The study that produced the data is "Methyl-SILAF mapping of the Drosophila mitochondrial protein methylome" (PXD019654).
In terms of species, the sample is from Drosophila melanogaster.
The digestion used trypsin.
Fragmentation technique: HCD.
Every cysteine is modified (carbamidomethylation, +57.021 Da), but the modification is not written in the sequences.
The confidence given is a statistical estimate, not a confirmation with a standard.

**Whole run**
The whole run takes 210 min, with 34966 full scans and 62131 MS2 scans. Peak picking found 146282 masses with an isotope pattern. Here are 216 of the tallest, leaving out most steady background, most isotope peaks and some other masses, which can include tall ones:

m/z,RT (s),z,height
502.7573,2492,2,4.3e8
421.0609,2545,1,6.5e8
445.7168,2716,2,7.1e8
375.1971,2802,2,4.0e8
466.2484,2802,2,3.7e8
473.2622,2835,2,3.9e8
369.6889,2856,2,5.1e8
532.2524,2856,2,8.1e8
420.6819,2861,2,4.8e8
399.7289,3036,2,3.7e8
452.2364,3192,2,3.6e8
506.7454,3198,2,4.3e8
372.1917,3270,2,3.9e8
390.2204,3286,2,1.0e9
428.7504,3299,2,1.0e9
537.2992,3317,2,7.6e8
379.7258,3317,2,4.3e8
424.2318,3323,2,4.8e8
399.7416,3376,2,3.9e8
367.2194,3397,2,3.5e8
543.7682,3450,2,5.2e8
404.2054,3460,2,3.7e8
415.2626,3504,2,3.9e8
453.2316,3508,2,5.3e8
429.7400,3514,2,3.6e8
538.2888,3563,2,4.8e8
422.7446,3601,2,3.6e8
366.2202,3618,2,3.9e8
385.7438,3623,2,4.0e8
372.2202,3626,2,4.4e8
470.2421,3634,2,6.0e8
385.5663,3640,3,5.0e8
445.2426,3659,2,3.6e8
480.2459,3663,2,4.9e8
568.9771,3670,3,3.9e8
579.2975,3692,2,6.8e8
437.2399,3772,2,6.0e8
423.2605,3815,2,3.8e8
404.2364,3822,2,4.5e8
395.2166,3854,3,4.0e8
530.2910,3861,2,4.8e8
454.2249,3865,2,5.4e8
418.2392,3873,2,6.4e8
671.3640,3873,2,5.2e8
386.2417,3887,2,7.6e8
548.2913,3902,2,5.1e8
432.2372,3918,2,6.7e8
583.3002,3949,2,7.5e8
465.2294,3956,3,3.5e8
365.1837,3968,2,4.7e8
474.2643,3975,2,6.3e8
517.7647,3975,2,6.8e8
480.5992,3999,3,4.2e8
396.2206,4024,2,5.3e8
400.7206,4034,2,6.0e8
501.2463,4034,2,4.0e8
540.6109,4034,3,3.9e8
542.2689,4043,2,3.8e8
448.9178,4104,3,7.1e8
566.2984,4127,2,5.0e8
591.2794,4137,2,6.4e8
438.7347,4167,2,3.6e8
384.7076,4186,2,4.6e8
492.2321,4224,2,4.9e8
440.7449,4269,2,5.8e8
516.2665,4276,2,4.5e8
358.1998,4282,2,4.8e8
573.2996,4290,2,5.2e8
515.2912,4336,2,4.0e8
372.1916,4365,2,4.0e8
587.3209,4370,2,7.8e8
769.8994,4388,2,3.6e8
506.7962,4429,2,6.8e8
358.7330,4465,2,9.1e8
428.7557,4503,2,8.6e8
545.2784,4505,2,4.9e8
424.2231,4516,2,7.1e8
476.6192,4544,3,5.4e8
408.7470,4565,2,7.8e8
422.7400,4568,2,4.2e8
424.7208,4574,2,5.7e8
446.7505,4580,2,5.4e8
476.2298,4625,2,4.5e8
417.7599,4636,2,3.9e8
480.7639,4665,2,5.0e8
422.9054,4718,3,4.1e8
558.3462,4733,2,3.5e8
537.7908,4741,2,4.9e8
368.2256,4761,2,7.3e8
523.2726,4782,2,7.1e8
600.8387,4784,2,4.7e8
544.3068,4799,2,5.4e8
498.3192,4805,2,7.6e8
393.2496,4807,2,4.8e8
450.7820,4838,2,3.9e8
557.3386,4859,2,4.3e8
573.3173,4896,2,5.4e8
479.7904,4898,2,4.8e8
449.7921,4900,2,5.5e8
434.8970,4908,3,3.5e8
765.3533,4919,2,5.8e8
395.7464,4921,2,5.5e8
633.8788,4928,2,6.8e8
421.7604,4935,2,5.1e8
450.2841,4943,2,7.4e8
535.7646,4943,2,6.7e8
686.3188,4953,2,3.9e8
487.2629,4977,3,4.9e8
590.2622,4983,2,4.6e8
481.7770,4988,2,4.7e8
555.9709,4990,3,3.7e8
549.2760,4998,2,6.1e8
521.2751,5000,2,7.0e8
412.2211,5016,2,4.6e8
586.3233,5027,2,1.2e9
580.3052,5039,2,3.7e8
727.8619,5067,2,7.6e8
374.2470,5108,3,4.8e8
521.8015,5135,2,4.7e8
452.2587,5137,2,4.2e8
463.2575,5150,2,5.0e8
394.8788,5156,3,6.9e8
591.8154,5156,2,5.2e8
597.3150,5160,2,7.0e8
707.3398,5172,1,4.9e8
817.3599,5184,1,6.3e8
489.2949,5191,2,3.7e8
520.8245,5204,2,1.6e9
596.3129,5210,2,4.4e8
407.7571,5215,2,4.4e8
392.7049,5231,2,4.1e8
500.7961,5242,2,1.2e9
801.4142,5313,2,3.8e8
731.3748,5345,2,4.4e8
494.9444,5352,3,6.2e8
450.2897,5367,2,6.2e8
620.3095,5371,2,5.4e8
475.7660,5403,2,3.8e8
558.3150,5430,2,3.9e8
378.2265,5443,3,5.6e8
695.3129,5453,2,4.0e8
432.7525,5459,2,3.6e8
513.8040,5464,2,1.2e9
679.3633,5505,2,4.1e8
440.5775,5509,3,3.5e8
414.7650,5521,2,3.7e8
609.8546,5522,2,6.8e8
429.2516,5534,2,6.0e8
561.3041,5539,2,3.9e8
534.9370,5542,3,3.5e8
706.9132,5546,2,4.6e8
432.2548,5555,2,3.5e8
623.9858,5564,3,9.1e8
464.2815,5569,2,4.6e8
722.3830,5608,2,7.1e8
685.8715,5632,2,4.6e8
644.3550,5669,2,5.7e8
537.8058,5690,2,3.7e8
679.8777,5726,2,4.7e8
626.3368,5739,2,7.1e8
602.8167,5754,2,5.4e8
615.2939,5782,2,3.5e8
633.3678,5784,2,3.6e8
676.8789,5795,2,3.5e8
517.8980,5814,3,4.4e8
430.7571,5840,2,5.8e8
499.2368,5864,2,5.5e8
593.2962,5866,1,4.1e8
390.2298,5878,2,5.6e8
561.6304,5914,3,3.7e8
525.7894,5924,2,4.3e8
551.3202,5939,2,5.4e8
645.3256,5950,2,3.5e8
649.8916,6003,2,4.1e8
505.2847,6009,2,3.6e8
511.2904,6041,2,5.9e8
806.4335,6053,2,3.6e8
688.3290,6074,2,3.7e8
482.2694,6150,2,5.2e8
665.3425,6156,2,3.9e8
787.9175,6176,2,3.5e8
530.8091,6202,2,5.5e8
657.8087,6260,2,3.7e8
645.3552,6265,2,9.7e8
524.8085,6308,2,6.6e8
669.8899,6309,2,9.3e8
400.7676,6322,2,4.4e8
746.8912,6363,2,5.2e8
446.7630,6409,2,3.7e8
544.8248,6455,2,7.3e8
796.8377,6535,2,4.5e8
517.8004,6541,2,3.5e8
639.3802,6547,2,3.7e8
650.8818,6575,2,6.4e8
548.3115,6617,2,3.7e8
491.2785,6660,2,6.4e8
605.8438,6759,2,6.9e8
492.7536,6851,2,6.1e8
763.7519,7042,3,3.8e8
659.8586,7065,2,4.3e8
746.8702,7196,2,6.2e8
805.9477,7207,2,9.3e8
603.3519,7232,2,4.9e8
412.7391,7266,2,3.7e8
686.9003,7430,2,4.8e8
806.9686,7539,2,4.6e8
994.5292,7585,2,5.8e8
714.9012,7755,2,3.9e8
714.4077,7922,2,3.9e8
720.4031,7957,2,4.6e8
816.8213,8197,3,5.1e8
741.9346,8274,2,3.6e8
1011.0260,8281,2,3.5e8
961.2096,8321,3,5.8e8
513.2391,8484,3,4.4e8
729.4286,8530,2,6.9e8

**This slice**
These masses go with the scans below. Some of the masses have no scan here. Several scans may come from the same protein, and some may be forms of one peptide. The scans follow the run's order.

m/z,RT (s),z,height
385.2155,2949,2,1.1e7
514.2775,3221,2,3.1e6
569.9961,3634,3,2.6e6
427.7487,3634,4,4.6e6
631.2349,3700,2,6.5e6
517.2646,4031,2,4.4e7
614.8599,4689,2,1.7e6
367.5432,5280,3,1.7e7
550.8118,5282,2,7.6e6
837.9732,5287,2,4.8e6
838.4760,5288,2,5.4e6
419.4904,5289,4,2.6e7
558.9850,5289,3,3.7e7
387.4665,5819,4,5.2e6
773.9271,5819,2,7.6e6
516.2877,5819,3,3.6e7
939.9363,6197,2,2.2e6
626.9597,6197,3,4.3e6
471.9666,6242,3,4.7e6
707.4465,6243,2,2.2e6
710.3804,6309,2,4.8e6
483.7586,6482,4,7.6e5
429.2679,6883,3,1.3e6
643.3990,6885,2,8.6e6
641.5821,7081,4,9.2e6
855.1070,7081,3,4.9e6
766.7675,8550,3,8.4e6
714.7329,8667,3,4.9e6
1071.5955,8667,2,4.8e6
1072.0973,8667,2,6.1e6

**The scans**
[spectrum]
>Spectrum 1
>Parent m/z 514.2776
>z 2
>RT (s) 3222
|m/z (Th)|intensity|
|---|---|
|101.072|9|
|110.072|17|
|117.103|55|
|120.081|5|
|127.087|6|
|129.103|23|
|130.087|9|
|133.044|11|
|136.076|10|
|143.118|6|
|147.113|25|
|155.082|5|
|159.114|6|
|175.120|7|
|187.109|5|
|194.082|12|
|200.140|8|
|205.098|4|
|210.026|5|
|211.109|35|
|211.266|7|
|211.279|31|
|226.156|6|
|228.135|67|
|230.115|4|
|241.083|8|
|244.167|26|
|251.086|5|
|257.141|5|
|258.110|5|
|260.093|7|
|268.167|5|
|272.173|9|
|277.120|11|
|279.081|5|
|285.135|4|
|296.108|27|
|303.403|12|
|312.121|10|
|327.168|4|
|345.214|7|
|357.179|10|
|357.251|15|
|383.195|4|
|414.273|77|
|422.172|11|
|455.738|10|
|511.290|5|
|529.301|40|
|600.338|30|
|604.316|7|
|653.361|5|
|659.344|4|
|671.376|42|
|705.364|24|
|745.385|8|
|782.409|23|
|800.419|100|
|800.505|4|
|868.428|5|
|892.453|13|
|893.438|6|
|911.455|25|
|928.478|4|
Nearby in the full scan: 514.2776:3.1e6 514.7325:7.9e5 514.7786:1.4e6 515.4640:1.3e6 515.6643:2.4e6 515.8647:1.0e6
Putative peptide: no reliable match

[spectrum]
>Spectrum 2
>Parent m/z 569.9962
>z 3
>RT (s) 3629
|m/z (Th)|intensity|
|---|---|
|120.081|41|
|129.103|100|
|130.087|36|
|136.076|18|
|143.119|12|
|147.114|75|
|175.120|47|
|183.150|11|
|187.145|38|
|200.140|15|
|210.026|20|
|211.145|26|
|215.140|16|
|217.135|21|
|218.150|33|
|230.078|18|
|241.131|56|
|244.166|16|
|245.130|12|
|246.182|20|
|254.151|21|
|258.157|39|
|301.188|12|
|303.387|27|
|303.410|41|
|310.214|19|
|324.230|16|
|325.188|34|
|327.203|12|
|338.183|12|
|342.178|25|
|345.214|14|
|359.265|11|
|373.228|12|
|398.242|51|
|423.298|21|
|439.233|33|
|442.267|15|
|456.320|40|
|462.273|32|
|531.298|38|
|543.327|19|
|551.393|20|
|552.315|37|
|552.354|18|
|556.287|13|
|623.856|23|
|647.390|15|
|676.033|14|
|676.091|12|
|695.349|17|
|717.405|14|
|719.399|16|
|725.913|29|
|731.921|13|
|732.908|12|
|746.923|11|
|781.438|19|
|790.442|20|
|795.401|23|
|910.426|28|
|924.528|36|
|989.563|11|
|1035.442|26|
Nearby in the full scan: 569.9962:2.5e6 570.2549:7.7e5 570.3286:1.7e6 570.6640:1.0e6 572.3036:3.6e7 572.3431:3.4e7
Putative peptide: TRPPRQPLDGKPFAK (0.90)
From: Small ribosomal subunit protein uS12m (tko, P10735)
Labelled peaks: 120.081: imm. F, 129.103: y(1)-H2O, 130.087: y(1)-NH3, 147.114: y(1), 200.140: y(2)-H2O, 218.150: y(2), 241.131: b(2)-NH3, 258.157: b(2), 338.183: b(3)-NH3, 373.228: KPF internal, 462.273: y(4), 531.298: b(9)(2+), 623.856: b(11)(2+), 647.390: y(6), 717.405: y(13)-NH3(2+), 719.399: b(6)-NH3, 725.913: y(13)(2+), 781.438: b(14)(2+)
Looks chimeric with: NDDNELTYR, charge 2, m/z 570.25; its peaks: 175.120: y(1), 230.078: b(2), 439.233: y(3), 552.315: y(4), 795.401: y(6), 910.426: y(7)

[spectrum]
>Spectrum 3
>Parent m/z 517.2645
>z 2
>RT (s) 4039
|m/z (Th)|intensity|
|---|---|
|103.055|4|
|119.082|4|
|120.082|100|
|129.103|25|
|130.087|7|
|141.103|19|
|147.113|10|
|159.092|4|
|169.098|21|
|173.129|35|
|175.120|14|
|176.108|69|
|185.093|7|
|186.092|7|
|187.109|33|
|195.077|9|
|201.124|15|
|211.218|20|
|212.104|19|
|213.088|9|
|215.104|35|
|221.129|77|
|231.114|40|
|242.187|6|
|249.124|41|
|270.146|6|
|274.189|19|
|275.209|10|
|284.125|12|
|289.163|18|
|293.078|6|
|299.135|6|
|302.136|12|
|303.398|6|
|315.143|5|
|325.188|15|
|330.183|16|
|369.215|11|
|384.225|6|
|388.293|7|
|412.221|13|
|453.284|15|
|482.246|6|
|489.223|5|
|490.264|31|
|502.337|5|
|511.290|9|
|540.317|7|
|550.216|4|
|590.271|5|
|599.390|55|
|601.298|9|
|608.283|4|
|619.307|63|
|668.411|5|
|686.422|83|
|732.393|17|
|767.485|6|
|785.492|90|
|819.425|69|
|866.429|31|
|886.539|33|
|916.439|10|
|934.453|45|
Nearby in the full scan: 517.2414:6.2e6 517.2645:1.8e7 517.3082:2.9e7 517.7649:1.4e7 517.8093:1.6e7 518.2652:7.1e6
Putative peptide: VDSLESEVR (0.99)
From: Sideroflexin-1-3 (Sfxn1-3, Q9VN13)
Labelled peaks: 175.120: y(1), 187.109: a(2), 215.104: b(2), 274.189: y(2), 284.125: b(3)-H2O, 302.136: b(3), 490.264: y(4), 601.298: y(5)-H2O, 619.307: y(5), 732.393: y(6), 819.425: y(7), 916.439: y(8)-H2O, 934.453: y(8)
Looks chimeric with: FTVSPNLKK, charge 2, m/z 517.31; its peaks: 147.113: y(1), 249.124: b(2), 275.209: y(2), 388.293: y(3), 502.337: y(4), 599.390: y(5), 686.422: y(6), 785.492: y(7), 886.539: y(8)

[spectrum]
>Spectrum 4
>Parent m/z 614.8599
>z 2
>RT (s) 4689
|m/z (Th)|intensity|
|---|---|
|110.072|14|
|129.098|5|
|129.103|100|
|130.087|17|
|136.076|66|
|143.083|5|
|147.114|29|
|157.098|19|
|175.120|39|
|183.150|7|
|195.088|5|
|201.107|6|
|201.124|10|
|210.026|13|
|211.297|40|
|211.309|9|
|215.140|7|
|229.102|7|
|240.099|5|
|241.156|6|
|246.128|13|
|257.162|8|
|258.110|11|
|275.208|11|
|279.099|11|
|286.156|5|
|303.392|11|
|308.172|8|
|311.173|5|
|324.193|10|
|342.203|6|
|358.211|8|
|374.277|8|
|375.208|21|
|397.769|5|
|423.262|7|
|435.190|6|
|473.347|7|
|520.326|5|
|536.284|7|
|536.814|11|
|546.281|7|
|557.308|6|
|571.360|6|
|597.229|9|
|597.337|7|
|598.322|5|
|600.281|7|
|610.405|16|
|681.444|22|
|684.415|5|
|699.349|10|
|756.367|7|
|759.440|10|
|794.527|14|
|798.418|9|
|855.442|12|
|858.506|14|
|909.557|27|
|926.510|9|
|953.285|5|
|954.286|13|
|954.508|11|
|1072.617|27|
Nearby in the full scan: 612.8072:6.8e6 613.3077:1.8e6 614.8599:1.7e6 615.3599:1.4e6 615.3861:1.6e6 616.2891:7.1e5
Putative peptide: GVYDLAHVVKK (0.99)
From: Small ribosomal subunit protein uS12m (tko, P10735)
Labelled peaks: 110.072: imm. H, 129.103: a(2), 130.087: y(1)-NH3, 136.076: imm. Y, 147.114: y(1), 157.098: b(2), 275.208: y(2), 279.099: YD internal, 308.172: AHV internal, 374.277: y(3), 397.769: y(7)(2+), 435.190: b(4), 473.347: y(4), 536.814: y(9)(2+), 610.405: y(5), 681.444: y(6), 756.367: b(7), 794.527: y(7), 855.442: b(8), 909.557: y(8), 926.510: a(9), 954.508: b(9), 1072.617: y(9)

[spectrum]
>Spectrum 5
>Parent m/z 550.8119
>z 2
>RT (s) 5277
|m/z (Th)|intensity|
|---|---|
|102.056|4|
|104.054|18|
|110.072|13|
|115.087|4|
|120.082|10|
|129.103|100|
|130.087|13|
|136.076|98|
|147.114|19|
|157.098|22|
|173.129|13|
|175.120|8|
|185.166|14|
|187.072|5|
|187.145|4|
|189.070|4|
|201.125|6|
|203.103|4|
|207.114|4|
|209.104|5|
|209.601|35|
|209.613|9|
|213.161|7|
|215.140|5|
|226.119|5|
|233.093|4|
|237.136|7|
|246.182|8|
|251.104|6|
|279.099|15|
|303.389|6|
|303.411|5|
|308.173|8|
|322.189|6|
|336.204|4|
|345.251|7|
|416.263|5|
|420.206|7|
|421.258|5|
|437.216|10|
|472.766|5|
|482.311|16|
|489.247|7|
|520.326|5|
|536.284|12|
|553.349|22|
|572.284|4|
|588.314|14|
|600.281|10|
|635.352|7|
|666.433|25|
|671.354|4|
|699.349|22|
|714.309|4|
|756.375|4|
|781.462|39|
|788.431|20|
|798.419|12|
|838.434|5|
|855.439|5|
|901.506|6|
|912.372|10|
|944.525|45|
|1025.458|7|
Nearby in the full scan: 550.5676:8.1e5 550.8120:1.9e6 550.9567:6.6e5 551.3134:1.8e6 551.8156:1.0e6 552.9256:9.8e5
Relative to scan 4, the neutral mass is about 128.10 Da lighter. The peaks in common include scan 4's b(2), b(7), b(8) and y(1). Moved by the same mass: scan 4's y(3) to 246.182 (y(2) here), y(4) to 345.251 (y(3) here), y(5) to 482.311 (y(4) here), y(6) to 553.349 (y(5) here), y(7) to 666.433 (y(6) here).
Putative peptide: GVYDLAHVVK (0.99)
From: Small ribosomal subunit protein uS12m (tko, P10735)
Labelled peaks: 110.072: imm. H, 129.103: a(2), 130.087: y(1)-NH3, 136.076: imm. Y, 147.114: y(1), 157.098: b(2), 209.104: AH internal, 237.136: HV internal, 246.182: y(2), 251.104: YD-CO internal, 279.099: YD internal, 308.173: AHV internal, 322.189: LAH internal, 336.204: HVV internal, 345.251: y(3), 421.258: LAHV internal, 437.216: DLAH internal, 472.766: y(8)(2+), 482.311: y(4), 553.349: y(5), 666.433: y(6), 756.375: b(7), 781.462: y(7), 855.439: b(8), 944.525: y(8)

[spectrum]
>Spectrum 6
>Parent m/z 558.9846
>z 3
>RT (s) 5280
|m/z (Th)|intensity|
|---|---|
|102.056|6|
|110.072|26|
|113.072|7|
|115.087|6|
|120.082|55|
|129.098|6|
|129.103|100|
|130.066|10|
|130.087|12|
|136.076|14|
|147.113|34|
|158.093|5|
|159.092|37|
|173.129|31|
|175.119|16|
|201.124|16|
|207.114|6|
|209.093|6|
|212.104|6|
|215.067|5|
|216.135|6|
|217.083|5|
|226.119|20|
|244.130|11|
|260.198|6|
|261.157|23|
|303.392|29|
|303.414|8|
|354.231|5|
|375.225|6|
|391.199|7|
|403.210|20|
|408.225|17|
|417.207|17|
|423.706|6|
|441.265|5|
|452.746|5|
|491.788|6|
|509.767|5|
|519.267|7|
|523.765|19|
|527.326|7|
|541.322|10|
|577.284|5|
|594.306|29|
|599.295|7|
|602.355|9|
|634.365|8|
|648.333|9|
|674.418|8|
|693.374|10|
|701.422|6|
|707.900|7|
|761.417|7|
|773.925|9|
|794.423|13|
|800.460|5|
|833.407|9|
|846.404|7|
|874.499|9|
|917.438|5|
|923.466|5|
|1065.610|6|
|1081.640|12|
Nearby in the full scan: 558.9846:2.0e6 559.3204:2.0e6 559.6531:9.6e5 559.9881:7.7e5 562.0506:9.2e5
Putative peptide: KKRPELETVWFNK (0.99)
From: Sideroflexin-1-3 (Sfxn1-3, Q9VN13)
Labelled peaks: 102.056: imm. E, 120.082: imm. F, 129.103: b(2)(2+), 130.087: y(1)-NH3, 147.113: y(1), 159.092: imm. W, 173.129: TV-CO internal, 201.124: TV internal, 244.130: y(2)-NH3, 261.157: y(2), 391.199: y(3)-NH3, 408.225: y(3), 441.265: b(7)(2+), 491.788: b(8)(2+), 541.322: b(9)(2+), 577.284: y(4)-NH3, 594.306: y(4), 634.365: b(10)(2+), 693.374: y(5), 707.900: b(11)(2+), 773.925: y(12)(2+), 794.423: y(6), 923.466: y(7), 1081.640: b(9)

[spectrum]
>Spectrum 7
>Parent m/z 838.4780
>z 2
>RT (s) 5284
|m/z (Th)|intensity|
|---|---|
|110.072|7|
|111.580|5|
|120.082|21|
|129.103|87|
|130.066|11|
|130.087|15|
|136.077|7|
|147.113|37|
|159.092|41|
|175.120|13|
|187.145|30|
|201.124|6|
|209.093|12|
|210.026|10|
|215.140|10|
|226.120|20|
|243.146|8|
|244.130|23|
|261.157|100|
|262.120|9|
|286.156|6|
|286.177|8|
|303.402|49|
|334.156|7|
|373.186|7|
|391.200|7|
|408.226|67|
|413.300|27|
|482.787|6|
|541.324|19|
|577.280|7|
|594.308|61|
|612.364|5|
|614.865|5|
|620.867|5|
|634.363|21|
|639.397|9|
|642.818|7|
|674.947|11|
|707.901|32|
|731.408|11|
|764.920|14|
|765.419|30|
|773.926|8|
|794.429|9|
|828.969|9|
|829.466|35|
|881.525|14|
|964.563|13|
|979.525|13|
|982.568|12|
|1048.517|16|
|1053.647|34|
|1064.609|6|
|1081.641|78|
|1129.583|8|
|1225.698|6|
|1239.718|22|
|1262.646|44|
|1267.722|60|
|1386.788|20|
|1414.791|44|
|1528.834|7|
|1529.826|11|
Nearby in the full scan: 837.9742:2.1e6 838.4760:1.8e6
Putative peptide: KKRPELETVWFNK at M+1 (0.99)
From: Sideroflexin-1-3 (Sfxn1-3, Q9VN13)
Labelled peaks: 120.082: imm. F, 129.103: y(1)-H2O, 130.087: y(1)-NH3, 147.113: y(1), 159.092: imm. W, 201.124: TV internal, 243.146: y(2)-H2O, 244.130: y(2)-NH3, 261.157: y(2), 262.120: FN internal, 286.156: VW internal, 334.156: WF internal, 391.200: y(3)-NH3, 408.226: y(3), 413.300: b(3), 482.787: b(8)-H2O(2+), 541.324: b(9)(2+), 577.280: y(4)-NH3, 594.308: y(4), 634.363: b(10)(2+), 639.397: b(5), 707.901: b(11)(2+), 764.920: b(12)(2+), 765.419: y(12)-NH3(2+), 773.926: y(12)(2+), 794.429: y(6), 828.969: p-H2O(2+), 829.466: p-NH3(2+), 881.525: b(7), 964.563: b(8)-H2O, 982.568: b(8), 1053.647: a(9), 1064.609: b(9)-NH3, 1081.641: b(9), 1239.718: a(10), 1262.646: y(10), 1267.722: b(10), 1386.788: a(11), 1414.791: b(11), 1528.834: b(12), 1529.826: y(12)-NH3

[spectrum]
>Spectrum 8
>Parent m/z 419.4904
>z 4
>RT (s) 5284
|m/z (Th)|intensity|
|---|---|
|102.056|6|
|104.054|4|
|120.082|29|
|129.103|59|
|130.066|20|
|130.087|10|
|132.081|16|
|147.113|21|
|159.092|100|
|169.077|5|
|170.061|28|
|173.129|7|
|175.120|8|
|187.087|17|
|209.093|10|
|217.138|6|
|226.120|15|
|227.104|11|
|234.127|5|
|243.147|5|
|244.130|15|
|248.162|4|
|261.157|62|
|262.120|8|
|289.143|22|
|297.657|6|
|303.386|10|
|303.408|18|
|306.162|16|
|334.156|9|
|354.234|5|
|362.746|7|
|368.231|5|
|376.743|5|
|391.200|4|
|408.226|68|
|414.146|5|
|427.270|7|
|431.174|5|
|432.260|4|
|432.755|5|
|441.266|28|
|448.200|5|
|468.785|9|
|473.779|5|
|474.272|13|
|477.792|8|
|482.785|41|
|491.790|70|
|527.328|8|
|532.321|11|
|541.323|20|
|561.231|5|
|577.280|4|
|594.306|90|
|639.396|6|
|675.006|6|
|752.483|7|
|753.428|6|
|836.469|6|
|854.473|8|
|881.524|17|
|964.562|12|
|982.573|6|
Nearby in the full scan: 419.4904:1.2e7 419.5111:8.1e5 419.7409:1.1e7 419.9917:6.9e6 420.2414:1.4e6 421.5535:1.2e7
The same neutral mass as scan 6, at another charge and at about the same time. Recurring here: that scan's b(2)(2+), b(7)(2+), b(8)(2+), b(9)(2+), y(1), y(2), y(3) and y(4).
Putative peptide: KKRPELETVWFNK (0.99)
From: Sideroflexin-1-3 (Sfxn1-3, Q9VN13)
Labelled peaks: 102.056: imm. E, 120.082: imm. F, 129.103: b(2)(2+), 130.087: y(1)-NH3, 147.113: y(1), 159.092: imm. W, 209.093: PE-H2O internal, 227.104: PE internal, 243.147: y(2)-H2O, 244.130: y(2)-NH3, 261.157: y(2), 262.120: FN internal, 289.143: y(4)-NH3(2+), 297.657: y(4)(2+), 306.162: WF-CO internal, 334.156: WF internal, 368.231: b(6)-NH3(2+), 376.743: b(6)(2+), 391.200: y(3)-NH3, 408.226: y(3), 432.260: b(7)-H2O(2+), 432.755: b(7)-NH3(2+), 441.266: b(7)(2+), 448.200: WFN internal, 482.785: b(8)-H2O(2+), 491.790: b(8)(2+), 532.321: b(9)-H2O(2+), 541.323: b(9)(2+), 577.280: y(4)-NH3, 594.306: y(4), 639.396: b(5), 752.483: b(6), 881.524: b(7), 964.562: b(8)-H2O, 982.573: b(8)

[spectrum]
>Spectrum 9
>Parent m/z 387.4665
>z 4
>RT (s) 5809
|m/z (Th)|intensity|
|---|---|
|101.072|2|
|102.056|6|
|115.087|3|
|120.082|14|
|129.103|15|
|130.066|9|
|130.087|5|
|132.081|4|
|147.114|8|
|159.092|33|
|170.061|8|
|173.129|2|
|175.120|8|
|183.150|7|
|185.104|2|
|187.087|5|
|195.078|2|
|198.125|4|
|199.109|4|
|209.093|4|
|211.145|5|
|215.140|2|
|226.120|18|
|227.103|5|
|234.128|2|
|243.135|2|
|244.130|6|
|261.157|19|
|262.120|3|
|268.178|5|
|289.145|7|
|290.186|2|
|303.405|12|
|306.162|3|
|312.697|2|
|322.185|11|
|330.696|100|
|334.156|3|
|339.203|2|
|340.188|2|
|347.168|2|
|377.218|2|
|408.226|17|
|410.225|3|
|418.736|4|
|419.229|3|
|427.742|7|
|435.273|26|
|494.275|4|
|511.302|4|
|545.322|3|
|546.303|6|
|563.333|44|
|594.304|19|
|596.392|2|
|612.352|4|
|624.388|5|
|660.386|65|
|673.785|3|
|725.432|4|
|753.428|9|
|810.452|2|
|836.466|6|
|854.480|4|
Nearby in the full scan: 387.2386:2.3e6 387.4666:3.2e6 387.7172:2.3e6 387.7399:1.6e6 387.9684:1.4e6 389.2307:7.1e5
Relative to scan 6, this peptide measures about 128.10 Da lighter. Shared peaks include scan 6's y(1), y(2), y(3) and y(4). Shifted by that mass, divided by the ion's charge: scan 6's b(7)(2+) to 377.218 (b(6)(2+) here), b(8)(2+) to 427.742 (b(7)(2+) here).
Putative peptide: KRPELETVWFNK (0.99)
From: Sideroflexin-1-3 (Sfxn1-3, Q9VN13)
Labelled peaks: 102.056: imm. E, 120.082: imm. F, 129.103: y(1)-H2O, 130.087: y(1)-NH3, 147.114: y(1), 159.092: imm. W, 244.130: y(2)-NH3, 261.157: y(2), 268.178: b(2)-NH3, 289.145: y(4)-NH3(2+), 312.697: b(5)(2+), 340.188: PEL internal, 377.218: b(6)(2+), 408.226: y(3), 418.736: b(7)-H2O(2+), 419.229: b(7)-NH3(2+), 427.742: b(7)(2+), 494.275: b(4)-NH3, 511.302: b(4), 594.304: y(4), 596.392: a(5), 624.388: b(5), 725.432: a(6), 753.428: b(6), 836.466: b(7)-H2O, 854.480: b(7)

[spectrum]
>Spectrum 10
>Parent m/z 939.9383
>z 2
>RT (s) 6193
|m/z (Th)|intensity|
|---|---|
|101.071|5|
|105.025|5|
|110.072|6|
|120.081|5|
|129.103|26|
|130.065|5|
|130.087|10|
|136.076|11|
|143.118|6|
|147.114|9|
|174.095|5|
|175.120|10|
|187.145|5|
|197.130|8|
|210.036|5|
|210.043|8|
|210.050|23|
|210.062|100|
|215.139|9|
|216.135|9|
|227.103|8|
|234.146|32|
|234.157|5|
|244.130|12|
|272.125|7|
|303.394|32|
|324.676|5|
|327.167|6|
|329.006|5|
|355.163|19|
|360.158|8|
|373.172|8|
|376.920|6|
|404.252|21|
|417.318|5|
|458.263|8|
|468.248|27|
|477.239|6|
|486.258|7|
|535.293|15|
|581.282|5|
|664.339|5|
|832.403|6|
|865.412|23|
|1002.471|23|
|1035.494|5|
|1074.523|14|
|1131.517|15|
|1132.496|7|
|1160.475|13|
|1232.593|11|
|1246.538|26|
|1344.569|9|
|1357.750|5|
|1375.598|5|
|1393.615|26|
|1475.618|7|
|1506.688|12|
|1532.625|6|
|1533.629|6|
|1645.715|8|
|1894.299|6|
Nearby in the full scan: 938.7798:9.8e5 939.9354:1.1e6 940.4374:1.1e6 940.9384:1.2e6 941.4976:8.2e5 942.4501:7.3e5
Putative peptide: N[+0.9840]GVTLFDEHSNEMGISK (0.98)
From: Sideroflexin-1-3 (Sfxn1-3, Q9VN13)
Labelled peaks: 110.072: imm. H, 120.081: imm. F, 129.103: y(1)-H2O, 130.087: y(1)-NH3, 147.114: y(1), 187.145: TL-CO internal, 197.130: TL-H2O internal, 215.139: TL internal, 216.135: y(2)-H2O, 234.146: y(2), 244.130: a(3), 272.125: b(3), 355.163: b(4)-H2O, 373.172: b(4), 404.252: y(4), 458.263: a(5), 468.248: b(5)-H2O, 477.239: TLFD internal, 486.258: b(5), 535.293: y(5), 664.339: y(6), 865.412: y(8), 1002.471: y(9), 1131.517: y(10), 1246.538: y(11), 1344.569: b(12), 1375.598: y(12)-H2O, 1393.615: y(12), 1475.618: b(13), 1506.688: y(13), 1532.625: b(14), 1533.629: b(14) M+1, 1645.715: b(15)

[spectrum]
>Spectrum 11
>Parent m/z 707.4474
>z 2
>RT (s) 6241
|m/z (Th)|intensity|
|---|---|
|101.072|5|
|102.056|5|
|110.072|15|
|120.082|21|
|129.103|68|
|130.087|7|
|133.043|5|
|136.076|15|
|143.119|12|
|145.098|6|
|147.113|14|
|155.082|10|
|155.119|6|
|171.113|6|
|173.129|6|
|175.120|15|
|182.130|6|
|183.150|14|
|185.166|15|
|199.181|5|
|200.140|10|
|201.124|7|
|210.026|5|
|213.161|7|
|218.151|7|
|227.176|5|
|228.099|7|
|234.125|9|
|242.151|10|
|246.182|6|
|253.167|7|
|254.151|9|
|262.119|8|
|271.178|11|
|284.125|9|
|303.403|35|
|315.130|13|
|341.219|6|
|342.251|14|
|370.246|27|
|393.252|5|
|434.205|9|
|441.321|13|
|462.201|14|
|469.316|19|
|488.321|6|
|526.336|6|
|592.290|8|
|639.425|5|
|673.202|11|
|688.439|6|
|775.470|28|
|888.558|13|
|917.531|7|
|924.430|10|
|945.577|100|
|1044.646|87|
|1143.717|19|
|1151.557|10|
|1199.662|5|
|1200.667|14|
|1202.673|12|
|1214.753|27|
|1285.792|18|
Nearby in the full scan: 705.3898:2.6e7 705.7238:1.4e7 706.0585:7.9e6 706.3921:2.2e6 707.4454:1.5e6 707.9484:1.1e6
Putative peptide: KAAVVGISTVILSR (0.99)
From: Sideroflexin-1-3 (Sfxn1-3, Q9VN13)
Labelled peaks: 143.119: AV-CO internal, 171.113: AV internal, 173.129: IS-CO internal, 175.120: y(1), 182.130: b(2)-H2O, 185.166: VI-CO internal, 199.181: IL-CO internal, 200.140: b(2), 201.124: IS internal, 213.161: VI internal, 227.176: IL internal, 242.151: AAV internal, 253.167: b(3)-H2O, 254.151: b(3)-NH3, 271.178: b(3), 341.219: AAVV internal, 342.251: a(4), 370.246: b(4), 441.321: a(5), 469.316: b(5), 488.321: y(4), 526.336: b(6), 639.425: b(7), 688.439: y(6), 775.470: y(7), 888.558: y(8), 945.577: y(9), 1044.646: y(10), 1143.717: y(11), 1214.753: y(12), 1285.792: y(13)

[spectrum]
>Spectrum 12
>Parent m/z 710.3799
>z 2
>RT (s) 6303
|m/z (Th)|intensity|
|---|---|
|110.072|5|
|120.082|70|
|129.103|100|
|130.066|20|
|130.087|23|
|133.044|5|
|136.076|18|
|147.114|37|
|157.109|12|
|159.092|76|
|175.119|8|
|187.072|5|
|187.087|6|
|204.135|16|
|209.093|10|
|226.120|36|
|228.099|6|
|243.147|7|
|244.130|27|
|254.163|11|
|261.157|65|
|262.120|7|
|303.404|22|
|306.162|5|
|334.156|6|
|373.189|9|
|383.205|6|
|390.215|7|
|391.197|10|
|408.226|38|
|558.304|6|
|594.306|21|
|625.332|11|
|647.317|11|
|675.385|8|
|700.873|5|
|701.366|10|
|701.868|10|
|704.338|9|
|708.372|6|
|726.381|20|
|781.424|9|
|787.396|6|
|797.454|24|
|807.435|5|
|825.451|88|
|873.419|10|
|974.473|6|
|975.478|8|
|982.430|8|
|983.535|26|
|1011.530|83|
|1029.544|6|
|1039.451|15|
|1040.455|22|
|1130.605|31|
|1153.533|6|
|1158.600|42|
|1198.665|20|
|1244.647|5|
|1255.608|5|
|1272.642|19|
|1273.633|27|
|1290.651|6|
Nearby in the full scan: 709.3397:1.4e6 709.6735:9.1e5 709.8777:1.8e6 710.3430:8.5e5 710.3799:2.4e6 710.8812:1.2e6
Putative peptide: RPELETVWFNK at M+1 (0.99)
From: Sideroflexin-1-3 (Sfxn1-3, Q9VN13)
Labelled peaks: 120.082: imm. F, 129.103: y(1)-H2O, 130.087: y(1)-NH3, 147.114: y(1), 159.092: imm. W, 243.147: y(2)-H2O, 244.130: y(2)-NH3, 254.163: b(2), 261.157: y(2), 262.120: FN internal, 306.162: WF-CO internal, 334.156: WF internal, 383.205: b(3), 390.215: y(3)-H2O, 391.197: y(3)-NH3, 408.226: y(3), 594.306: y(4), 625.332: b(5), 700.873: p-H2O(2+), 701.366: p-NH3(2+), 701.868: p-NH3(2+) M+1, 708.372: b(6)-H2O, 726.381: b(6), 797.454: a(7), 807.435: b(7)-H2O, 825.451: b(7), 983.535: a(8), 1011.530: b(8), 1130.605: a(9), 1158.600: b(9), 1244.647: y(10)-H2O, 1255.608: b(10)-NH3, 1272.642: b(10)

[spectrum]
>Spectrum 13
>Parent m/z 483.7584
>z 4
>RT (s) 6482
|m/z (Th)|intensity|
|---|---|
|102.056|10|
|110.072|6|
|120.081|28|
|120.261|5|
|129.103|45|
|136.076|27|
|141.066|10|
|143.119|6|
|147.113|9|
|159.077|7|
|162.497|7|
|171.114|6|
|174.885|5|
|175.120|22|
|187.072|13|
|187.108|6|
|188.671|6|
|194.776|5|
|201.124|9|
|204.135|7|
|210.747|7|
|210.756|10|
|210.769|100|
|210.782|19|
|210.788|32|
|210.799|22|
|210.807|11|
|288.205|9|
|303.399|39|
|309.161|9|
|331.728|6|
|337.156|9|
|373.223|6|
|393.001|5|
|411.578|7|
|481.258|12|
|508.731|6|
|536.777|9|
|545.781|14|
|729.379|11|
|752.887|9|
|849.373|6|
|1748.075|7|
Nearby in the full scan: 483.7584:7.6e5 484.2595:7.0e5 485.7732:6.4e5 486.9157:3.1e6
Putative peptide: ADIKVDSLESEVRDSIR (0.99)
From: Sideroflexin-1-3 (Sfxn1-3, Q9VN13)
Labelled peaks: 102.056: imm. E, 159.077: a(2), 175.120: y(1), 187.072: b(2), 288.205: y(2), 373.223: y(6)(2+), 481.258: y(8)(2+), 536.777: y(9)-H2O(2+), 545.781: y(9)(2+), 729.379: b(7), 752.887: y(13)(2+)

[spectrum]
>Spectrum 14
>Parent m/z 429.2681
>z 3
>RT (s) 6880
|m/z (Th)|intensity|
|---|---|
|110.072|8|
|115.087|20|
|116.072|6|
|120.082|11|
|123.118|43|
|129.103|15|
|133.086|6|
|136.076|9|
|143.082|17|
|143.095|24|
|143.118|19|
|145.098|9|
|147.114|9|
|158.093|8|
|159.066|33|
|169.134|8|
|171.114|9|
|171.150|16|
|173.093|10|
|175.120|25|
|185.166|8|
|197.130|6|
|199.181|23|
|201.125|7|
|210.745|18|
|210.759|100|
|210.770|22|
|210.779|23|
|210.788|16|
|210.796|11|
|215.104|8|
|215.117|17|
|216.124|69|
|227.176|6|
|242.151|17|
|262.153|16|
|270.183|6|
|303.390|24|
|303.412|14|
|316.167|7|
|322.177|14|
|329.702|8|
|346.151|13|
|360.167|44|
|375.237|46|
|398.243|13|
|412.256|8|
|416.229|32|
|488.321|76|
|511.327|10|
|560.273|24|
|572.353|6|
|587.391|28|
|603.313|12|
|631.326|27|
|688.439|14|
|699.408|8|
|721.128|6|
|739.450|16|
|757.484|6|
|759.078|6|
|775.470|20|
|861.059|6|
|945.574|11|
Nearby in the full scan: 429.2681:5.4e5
Against scan 11, this peptide measures about 128.10 Da lighter. Shared peaks include scan 11's y(1), y(4), y(6), y(7) and y(9). Shifted by that mass: scan 11's b(3) to 143.082 (b(2) here), b(4) to 242.151 (b(3) here), b(6) to 398.243 (b(5) here), b(7) to 511.327 (b(6) here).
Putative peptide: AAVVGISTVILSR (0.99)
From: Sideroflexin-1-3 (Sfxn1-3, Q9VN13)
Labelled peaks: 115.087: a(2), 143.082: b(2), 158.093: y(1)-NH3, 175.120: y(1), 242.151: b(3), 262.153: y(2), 270.183: AVV internal, 375.237: y(3), 398.243: b(5), 488.321: y(4), 511.327: b(6), 587.391: y(5), 688.439: y(6), 699.408: b(8), 775.470: y(7), 945.574: y(9)

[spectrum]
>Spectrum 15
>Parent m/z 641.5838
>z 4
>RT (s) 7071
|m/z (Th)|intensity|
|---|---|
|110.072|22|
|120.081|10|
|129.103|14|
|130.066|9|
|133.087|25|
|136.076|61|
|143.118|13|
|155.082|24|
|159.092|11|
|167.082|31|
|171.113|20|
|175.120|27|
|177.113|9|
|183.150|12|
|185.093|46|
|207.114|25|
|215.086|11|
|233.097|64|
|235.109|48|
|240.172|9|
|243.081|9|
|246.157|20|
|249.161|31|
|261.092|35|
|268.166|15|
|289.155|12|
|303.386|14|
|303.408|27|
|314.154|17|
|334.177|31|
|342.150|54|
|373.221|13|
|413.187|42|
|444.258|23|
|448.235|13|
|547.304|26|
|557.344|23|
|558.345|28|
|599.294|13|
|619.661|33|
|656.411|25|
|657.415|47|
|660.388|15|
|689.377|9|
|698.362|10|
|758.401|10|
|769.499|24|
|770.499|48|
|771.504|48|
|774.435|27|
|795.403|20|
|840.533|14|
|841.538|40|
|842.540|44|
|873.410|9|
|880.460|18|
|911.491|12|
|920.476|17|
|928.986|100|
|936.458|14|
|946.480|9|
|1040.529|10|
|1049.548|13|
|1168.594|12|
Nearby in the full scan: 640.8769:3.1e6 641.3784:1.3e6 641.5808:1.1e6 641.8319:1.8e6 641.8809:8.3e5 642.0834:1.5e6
Putative peptide: EMVAYIPGIGHNLQEHNIVLCR (0.99)
From: Small ribosomal subunit protein uS12m (tko, P10735)
Labelled peaks: 110.072: imm. H, 136.076: imm. Y, 143.118: VA-CO internal, 155.082: PG internal, 171.113: VA internal, 175.120: y(1), 207.114: AY-CO internal, 233.097: a(2), 235.109: AY internal, 243.081: b(2)-H2O, 261.092: b(2), 268.166: IPG internal, 334.177: VAY internal, 342.150: b(3)-H2O, 413.187: b(4)-H2O, 448.235: y(3), 547.304: y(4), 619.661: y(16)(3+), 660.388: y(5), 698.362: b(13)(2+), 774.435: y(6), 795.403: y(13)(2+), 880.460: y(15)(2+), 911.491: y(7), 920.476: y(16)-NH3(2+), 928.986: y(16)(2+), 1040.529: y(8), 1168.594: b(11)

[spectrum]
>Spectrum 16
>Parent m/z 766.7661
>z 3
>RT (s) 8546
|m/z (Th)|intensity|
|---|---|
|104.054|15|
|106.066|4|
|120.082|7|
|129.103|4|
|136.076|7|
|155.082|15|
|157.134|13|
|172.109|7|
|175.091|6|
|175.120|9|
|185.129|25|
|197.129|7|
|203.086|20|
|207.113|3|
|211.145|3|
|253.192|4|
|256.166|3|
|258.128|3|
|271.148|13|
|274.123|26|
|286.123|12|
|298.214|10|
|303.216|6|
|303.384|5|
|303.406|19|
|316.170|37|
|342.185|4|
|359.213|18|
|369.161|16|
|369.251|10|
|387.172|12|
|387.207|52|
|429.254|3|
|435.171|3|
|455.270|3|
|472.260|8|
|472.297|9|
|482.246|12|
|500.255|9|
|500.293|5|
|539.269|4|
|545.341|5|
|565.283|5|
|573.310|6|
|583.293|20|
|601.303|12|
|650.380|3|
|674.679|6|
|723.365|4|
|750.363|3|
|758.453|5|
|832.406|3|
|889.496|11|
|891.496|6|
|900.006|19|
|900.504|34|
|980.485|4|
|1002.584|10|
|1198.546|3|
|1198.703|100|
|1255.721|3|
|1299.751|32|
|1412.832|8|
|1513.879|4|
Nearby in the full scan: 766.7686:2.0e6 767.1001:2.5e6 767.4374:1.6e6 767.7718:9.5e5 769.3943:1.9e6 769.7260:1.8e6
Putative peptide: IAMAIPGMTLTPVLMNVLEKR (0.99)
From: Sideroflexin-1-3 (Sfxn1-3, Q9VN13)
Labelled peaks: 104.054: imm. M, 155.082: PG internal, 157.134: a(2), 175.091: AM-CO internal, 175.120: y(1), 185.129: b(2), 197.129: PV internal, 203.086: AM internal, 211.145: IP internal, 274.123: AMA internal, 286.123: PGM internal, 303.216: y(2), 316.170: b(3), 359.213: a(4), 387.172: PGMT internal, 387.207: b(4), 472.297: a(5), 500.255: PGMTL internal, 500.293: b(5), 545.341: y(4), 601.303: PGMTLT internal, 650.380: y(11)(2+), 758.453: y(6), 889.496: y(7), 891.496: y(16)-NH3(2+), 900.006: y(16)(2+), 900.504: y(16)(2+) M+1, 1002.584: y(8), 1198.703: y(10), 1299.751: y(11), 1412.832: y(12), 1513.879: y(13)

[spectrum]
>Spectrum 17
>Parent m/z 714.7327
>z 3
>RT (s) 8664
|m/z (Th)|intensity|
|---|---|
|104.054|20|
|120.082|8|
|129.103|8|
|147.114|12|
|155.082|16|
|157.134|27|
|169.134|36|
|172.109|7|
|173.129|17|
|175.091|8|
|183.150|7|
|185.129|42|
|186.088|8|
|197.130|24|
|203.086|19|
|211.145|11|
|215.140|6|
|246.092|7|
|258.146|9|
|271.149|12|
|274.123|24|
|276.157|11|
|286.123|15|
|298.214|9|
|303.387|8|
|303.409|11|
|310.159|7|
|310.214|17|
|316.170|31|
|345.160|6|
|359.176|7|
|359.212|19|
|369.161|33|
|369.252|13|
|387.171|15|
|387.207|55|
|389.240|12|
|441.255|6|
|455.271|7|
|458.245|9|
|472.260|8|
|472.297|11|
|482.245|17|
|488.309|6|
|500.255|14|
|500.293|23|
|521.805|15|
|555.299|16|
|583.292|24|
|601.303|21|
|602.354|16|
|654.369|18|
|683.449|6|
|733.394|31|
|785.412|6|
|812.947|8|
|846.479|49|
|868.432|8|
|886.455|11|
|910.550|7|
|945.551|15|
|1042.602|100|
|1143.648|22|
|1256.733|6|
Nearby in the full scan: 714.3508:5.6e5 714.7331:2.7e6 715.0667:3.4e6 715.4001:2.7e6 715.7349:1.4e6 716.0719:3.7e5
Against scan 16, the neutral mass is about 156.10 Da lighter. Shared peaks include that scan's b(2), b(3), b(4) and b(5). Moved by the same mass: that scan's y(2) to 147.114 (y(1) here), y(4) to 389.240 (y(3) here), y(6) to 602.354 (y(5) here), y(7) to 733.394 (y(6) here), y(8) to 846.479 (y(7) here).
Putative peptide: IAMAIPGMTLTPVLMNVLEK (0.99)
From: Sideroflexin-1-3 (Sfxn1-3, Q9VN13)
Labelled peaks: 104.054: imm. M, 129.103: y(1)-H2O, 147.114: y(1), 155.082: PG internal, 157.134: a(2), 169.134: PV-CO internal, 175.091: AM-CO internal, 183.150: IP-CO internal, 185.129: b(2), 197.130: PV internal, 203.086: AM internal, 211.145: IP internal, 215.140: TL internal, 246.092: MN internal, 258.146: y(2)-H2O, 274.123: AMA internal, 276.157: y(2), 286.123: PGM internal, 310.214: PVL internal, 316.170: b(3), 345.160: MNV internal, 359.176: LMN internal, 359.212: a(4), 387.171: PGMT internal, 387.207: b(4), 389.240: y(3), 441.255: PVLM internal, 458.245: VLMN internal, 472.297: a(5), 488.309: y(4), 500.255: PGMTL internal, 500.293: b(5), 521.805: y(9)(2+), 555.299: PVLMN internal, 601.303: PGMTLT internal, 602.354: y(5), 654.369: b(7), 733.394: y(6), 785.412: b(8), 812.947: y(15)-H2O(2+), 846.479: y(7), 886.455: b(9), 945.551: y(8), 1042.602: y(9), 1143.648: y(10), 1256.733: y(11)

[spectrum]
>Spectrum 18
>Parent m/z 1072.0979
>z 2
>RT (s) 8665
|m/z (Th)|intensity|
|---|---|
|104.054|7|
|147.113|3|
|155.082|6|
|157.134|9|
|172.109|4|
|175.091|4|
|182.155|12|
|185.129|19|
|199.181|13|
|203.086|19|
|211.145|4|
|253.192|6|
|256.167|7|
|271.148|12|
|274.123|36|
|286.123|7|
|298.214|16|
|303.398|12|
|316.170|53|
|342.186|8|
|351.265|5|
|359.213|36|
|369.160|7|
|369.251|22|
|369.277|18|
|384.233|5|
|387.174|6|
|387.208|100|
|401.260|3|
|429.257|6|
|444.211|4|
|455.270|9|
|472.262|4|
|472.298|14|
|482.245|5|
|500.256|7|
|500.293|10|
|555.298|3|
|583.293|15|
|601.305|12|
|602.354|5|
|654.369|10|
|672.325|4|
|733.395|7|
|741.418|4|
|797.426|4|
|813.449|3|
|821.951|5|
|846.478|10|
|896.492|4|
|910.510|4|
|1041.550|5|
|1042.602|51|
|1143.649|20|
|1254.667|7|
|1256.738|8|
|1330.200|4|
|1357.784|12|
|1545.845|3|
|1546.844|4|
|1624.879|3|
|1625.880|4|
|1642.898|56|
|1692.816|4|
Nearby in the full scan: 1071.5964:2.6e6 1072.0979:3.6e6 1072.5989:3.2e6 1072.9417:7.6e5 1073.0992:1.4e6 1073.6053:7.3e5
Putative peptide: IAMAIPGMTLTPVLMNVLEK at M+1 (0.99)
From: Sideroflexin-1-3 (Sfxn1-3, Q9VN13)
Labelled peaks: 104.054: imm. M, 147.113: y(1), 155.082: PG internal, 157.134: a(2), 175.091: AM-CO internal, 185.129: b(2), 203.086: AM internal, 211.145: IP internal, 274.123: AMA internal, 286.123: PGM internal, 316.170: b(3), 359.213: a(4), 387.174: PGMT internal, 387.208: b(4), 472.298: a(5), 500.256: PGMTL internal, 500.293: b(5), 555.298: PVLMN internal, 601.305: PGMTLT internal, 602.354: y(5), 654.369: b(7), 733.395: y(6), 821.951: y(15)(2+), 846.478: y(7), 1042.602: y(9), 1143.649: y(10), 1256.738: y(11), 1357.784: y(12), 1545.845: y(14), 1546.844: y(14) M+1, 1624.879: y(15)-H2O, 1625.880: y(15)-NH3, 1642.898: y(15)

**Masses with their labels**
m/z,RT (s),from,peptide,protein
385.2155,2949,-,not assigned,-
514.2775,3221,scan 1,not assigned,-
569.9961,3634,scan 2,TRPPRQPLDGKPFAK,tko
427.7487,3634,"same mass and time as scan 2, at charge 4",TRPPRQPLDGKPFAK,tko
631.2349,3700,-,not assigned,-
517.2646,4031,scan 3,VDSLESEVR,Sfxn1-3
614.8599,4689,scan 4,GVYDLAHVVKK,tko
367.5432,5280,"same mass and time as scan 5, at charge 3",GVYDLAHVVK,tko
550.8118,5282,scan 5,GVYDLAHVVK,tko
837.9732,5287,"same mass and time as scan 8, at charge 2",KKRPELETVWFNK,Sfxn1-3
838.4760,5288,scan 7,KKRPELETVWFNK at M+1,Sfxn1-3
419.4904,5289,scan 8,KKRPELETVWFNK,Sfxn1-3
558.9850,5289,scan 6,KKRPELETVWFNK,Sfxn1-3
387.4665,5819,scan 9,KRPELETVWFNK,Sfxn1-3
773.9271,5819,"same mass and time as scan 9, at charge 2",KRPELETVWFNK,Sfxn1-3
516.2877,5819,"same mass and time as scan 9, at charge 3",KRPELETVWFNK,Sfxn1-3
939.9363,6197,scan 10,N[+0.9840]GVTLFDEHSNEMGISK,Sfxn1-3
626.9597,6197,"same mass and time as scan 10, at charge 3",N[+0.9840]GVTLFDEHSNEMGISK,Sfxn1-3
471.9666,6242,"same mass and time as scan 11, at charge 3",KAAVVGISTVILSR,Sfxn1-3
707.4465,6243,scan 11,KAAVVGISTVILSR,Sfxn1-3
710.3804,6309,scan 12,RPELETVWFNK at M+1,Sfxn1-3
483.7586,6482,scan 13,ADIKVDSLESEVRDSIR,Sfxn1-3
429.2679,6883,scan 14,AAVVGISTVILSR,Sfxn1-3
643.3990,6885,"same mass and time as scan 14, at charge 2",AAVVGISTVILSR,Sfxn1-3
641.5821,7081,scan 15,EMVAYIPGIGHNLQEHNIVLCR,tko
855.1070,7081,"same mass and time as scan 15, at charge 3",EMVAYIPGIGHNLQEHNIVLCR,tko
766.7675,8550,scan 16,IAMAIPGMTLTPVLMNVLEKR,Sfxn1-3
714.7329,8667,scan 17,IAMAIPGMTLTPVLMNVLEK,Sfxn1-3
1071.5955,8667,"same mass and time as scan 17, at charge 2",IAMAIPGMTLTPVLMNVLEK,Sfxn1-3
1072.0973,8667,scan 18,IAMAIPGMTLTPVLMNVLEK at M+1,Sfxn1-3

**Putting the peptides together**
- Scans 2, 4, 5 and 15: 4 peptides of Small ribosomal subunit protein uS12m (tko, P10735). These scans cover residues 45-59, 90-111 and 128-138 of its 140 residues.
- Scans 3, 6, 7, 8, 9, 10, 11, 12, 13, 14, 16, 17 and 18: 10 peptides of Sideroflexin-1-3 (Sfxn1-3, Q9VN13). These scans cover residues 202-253 and 290-319 of its 321 residues.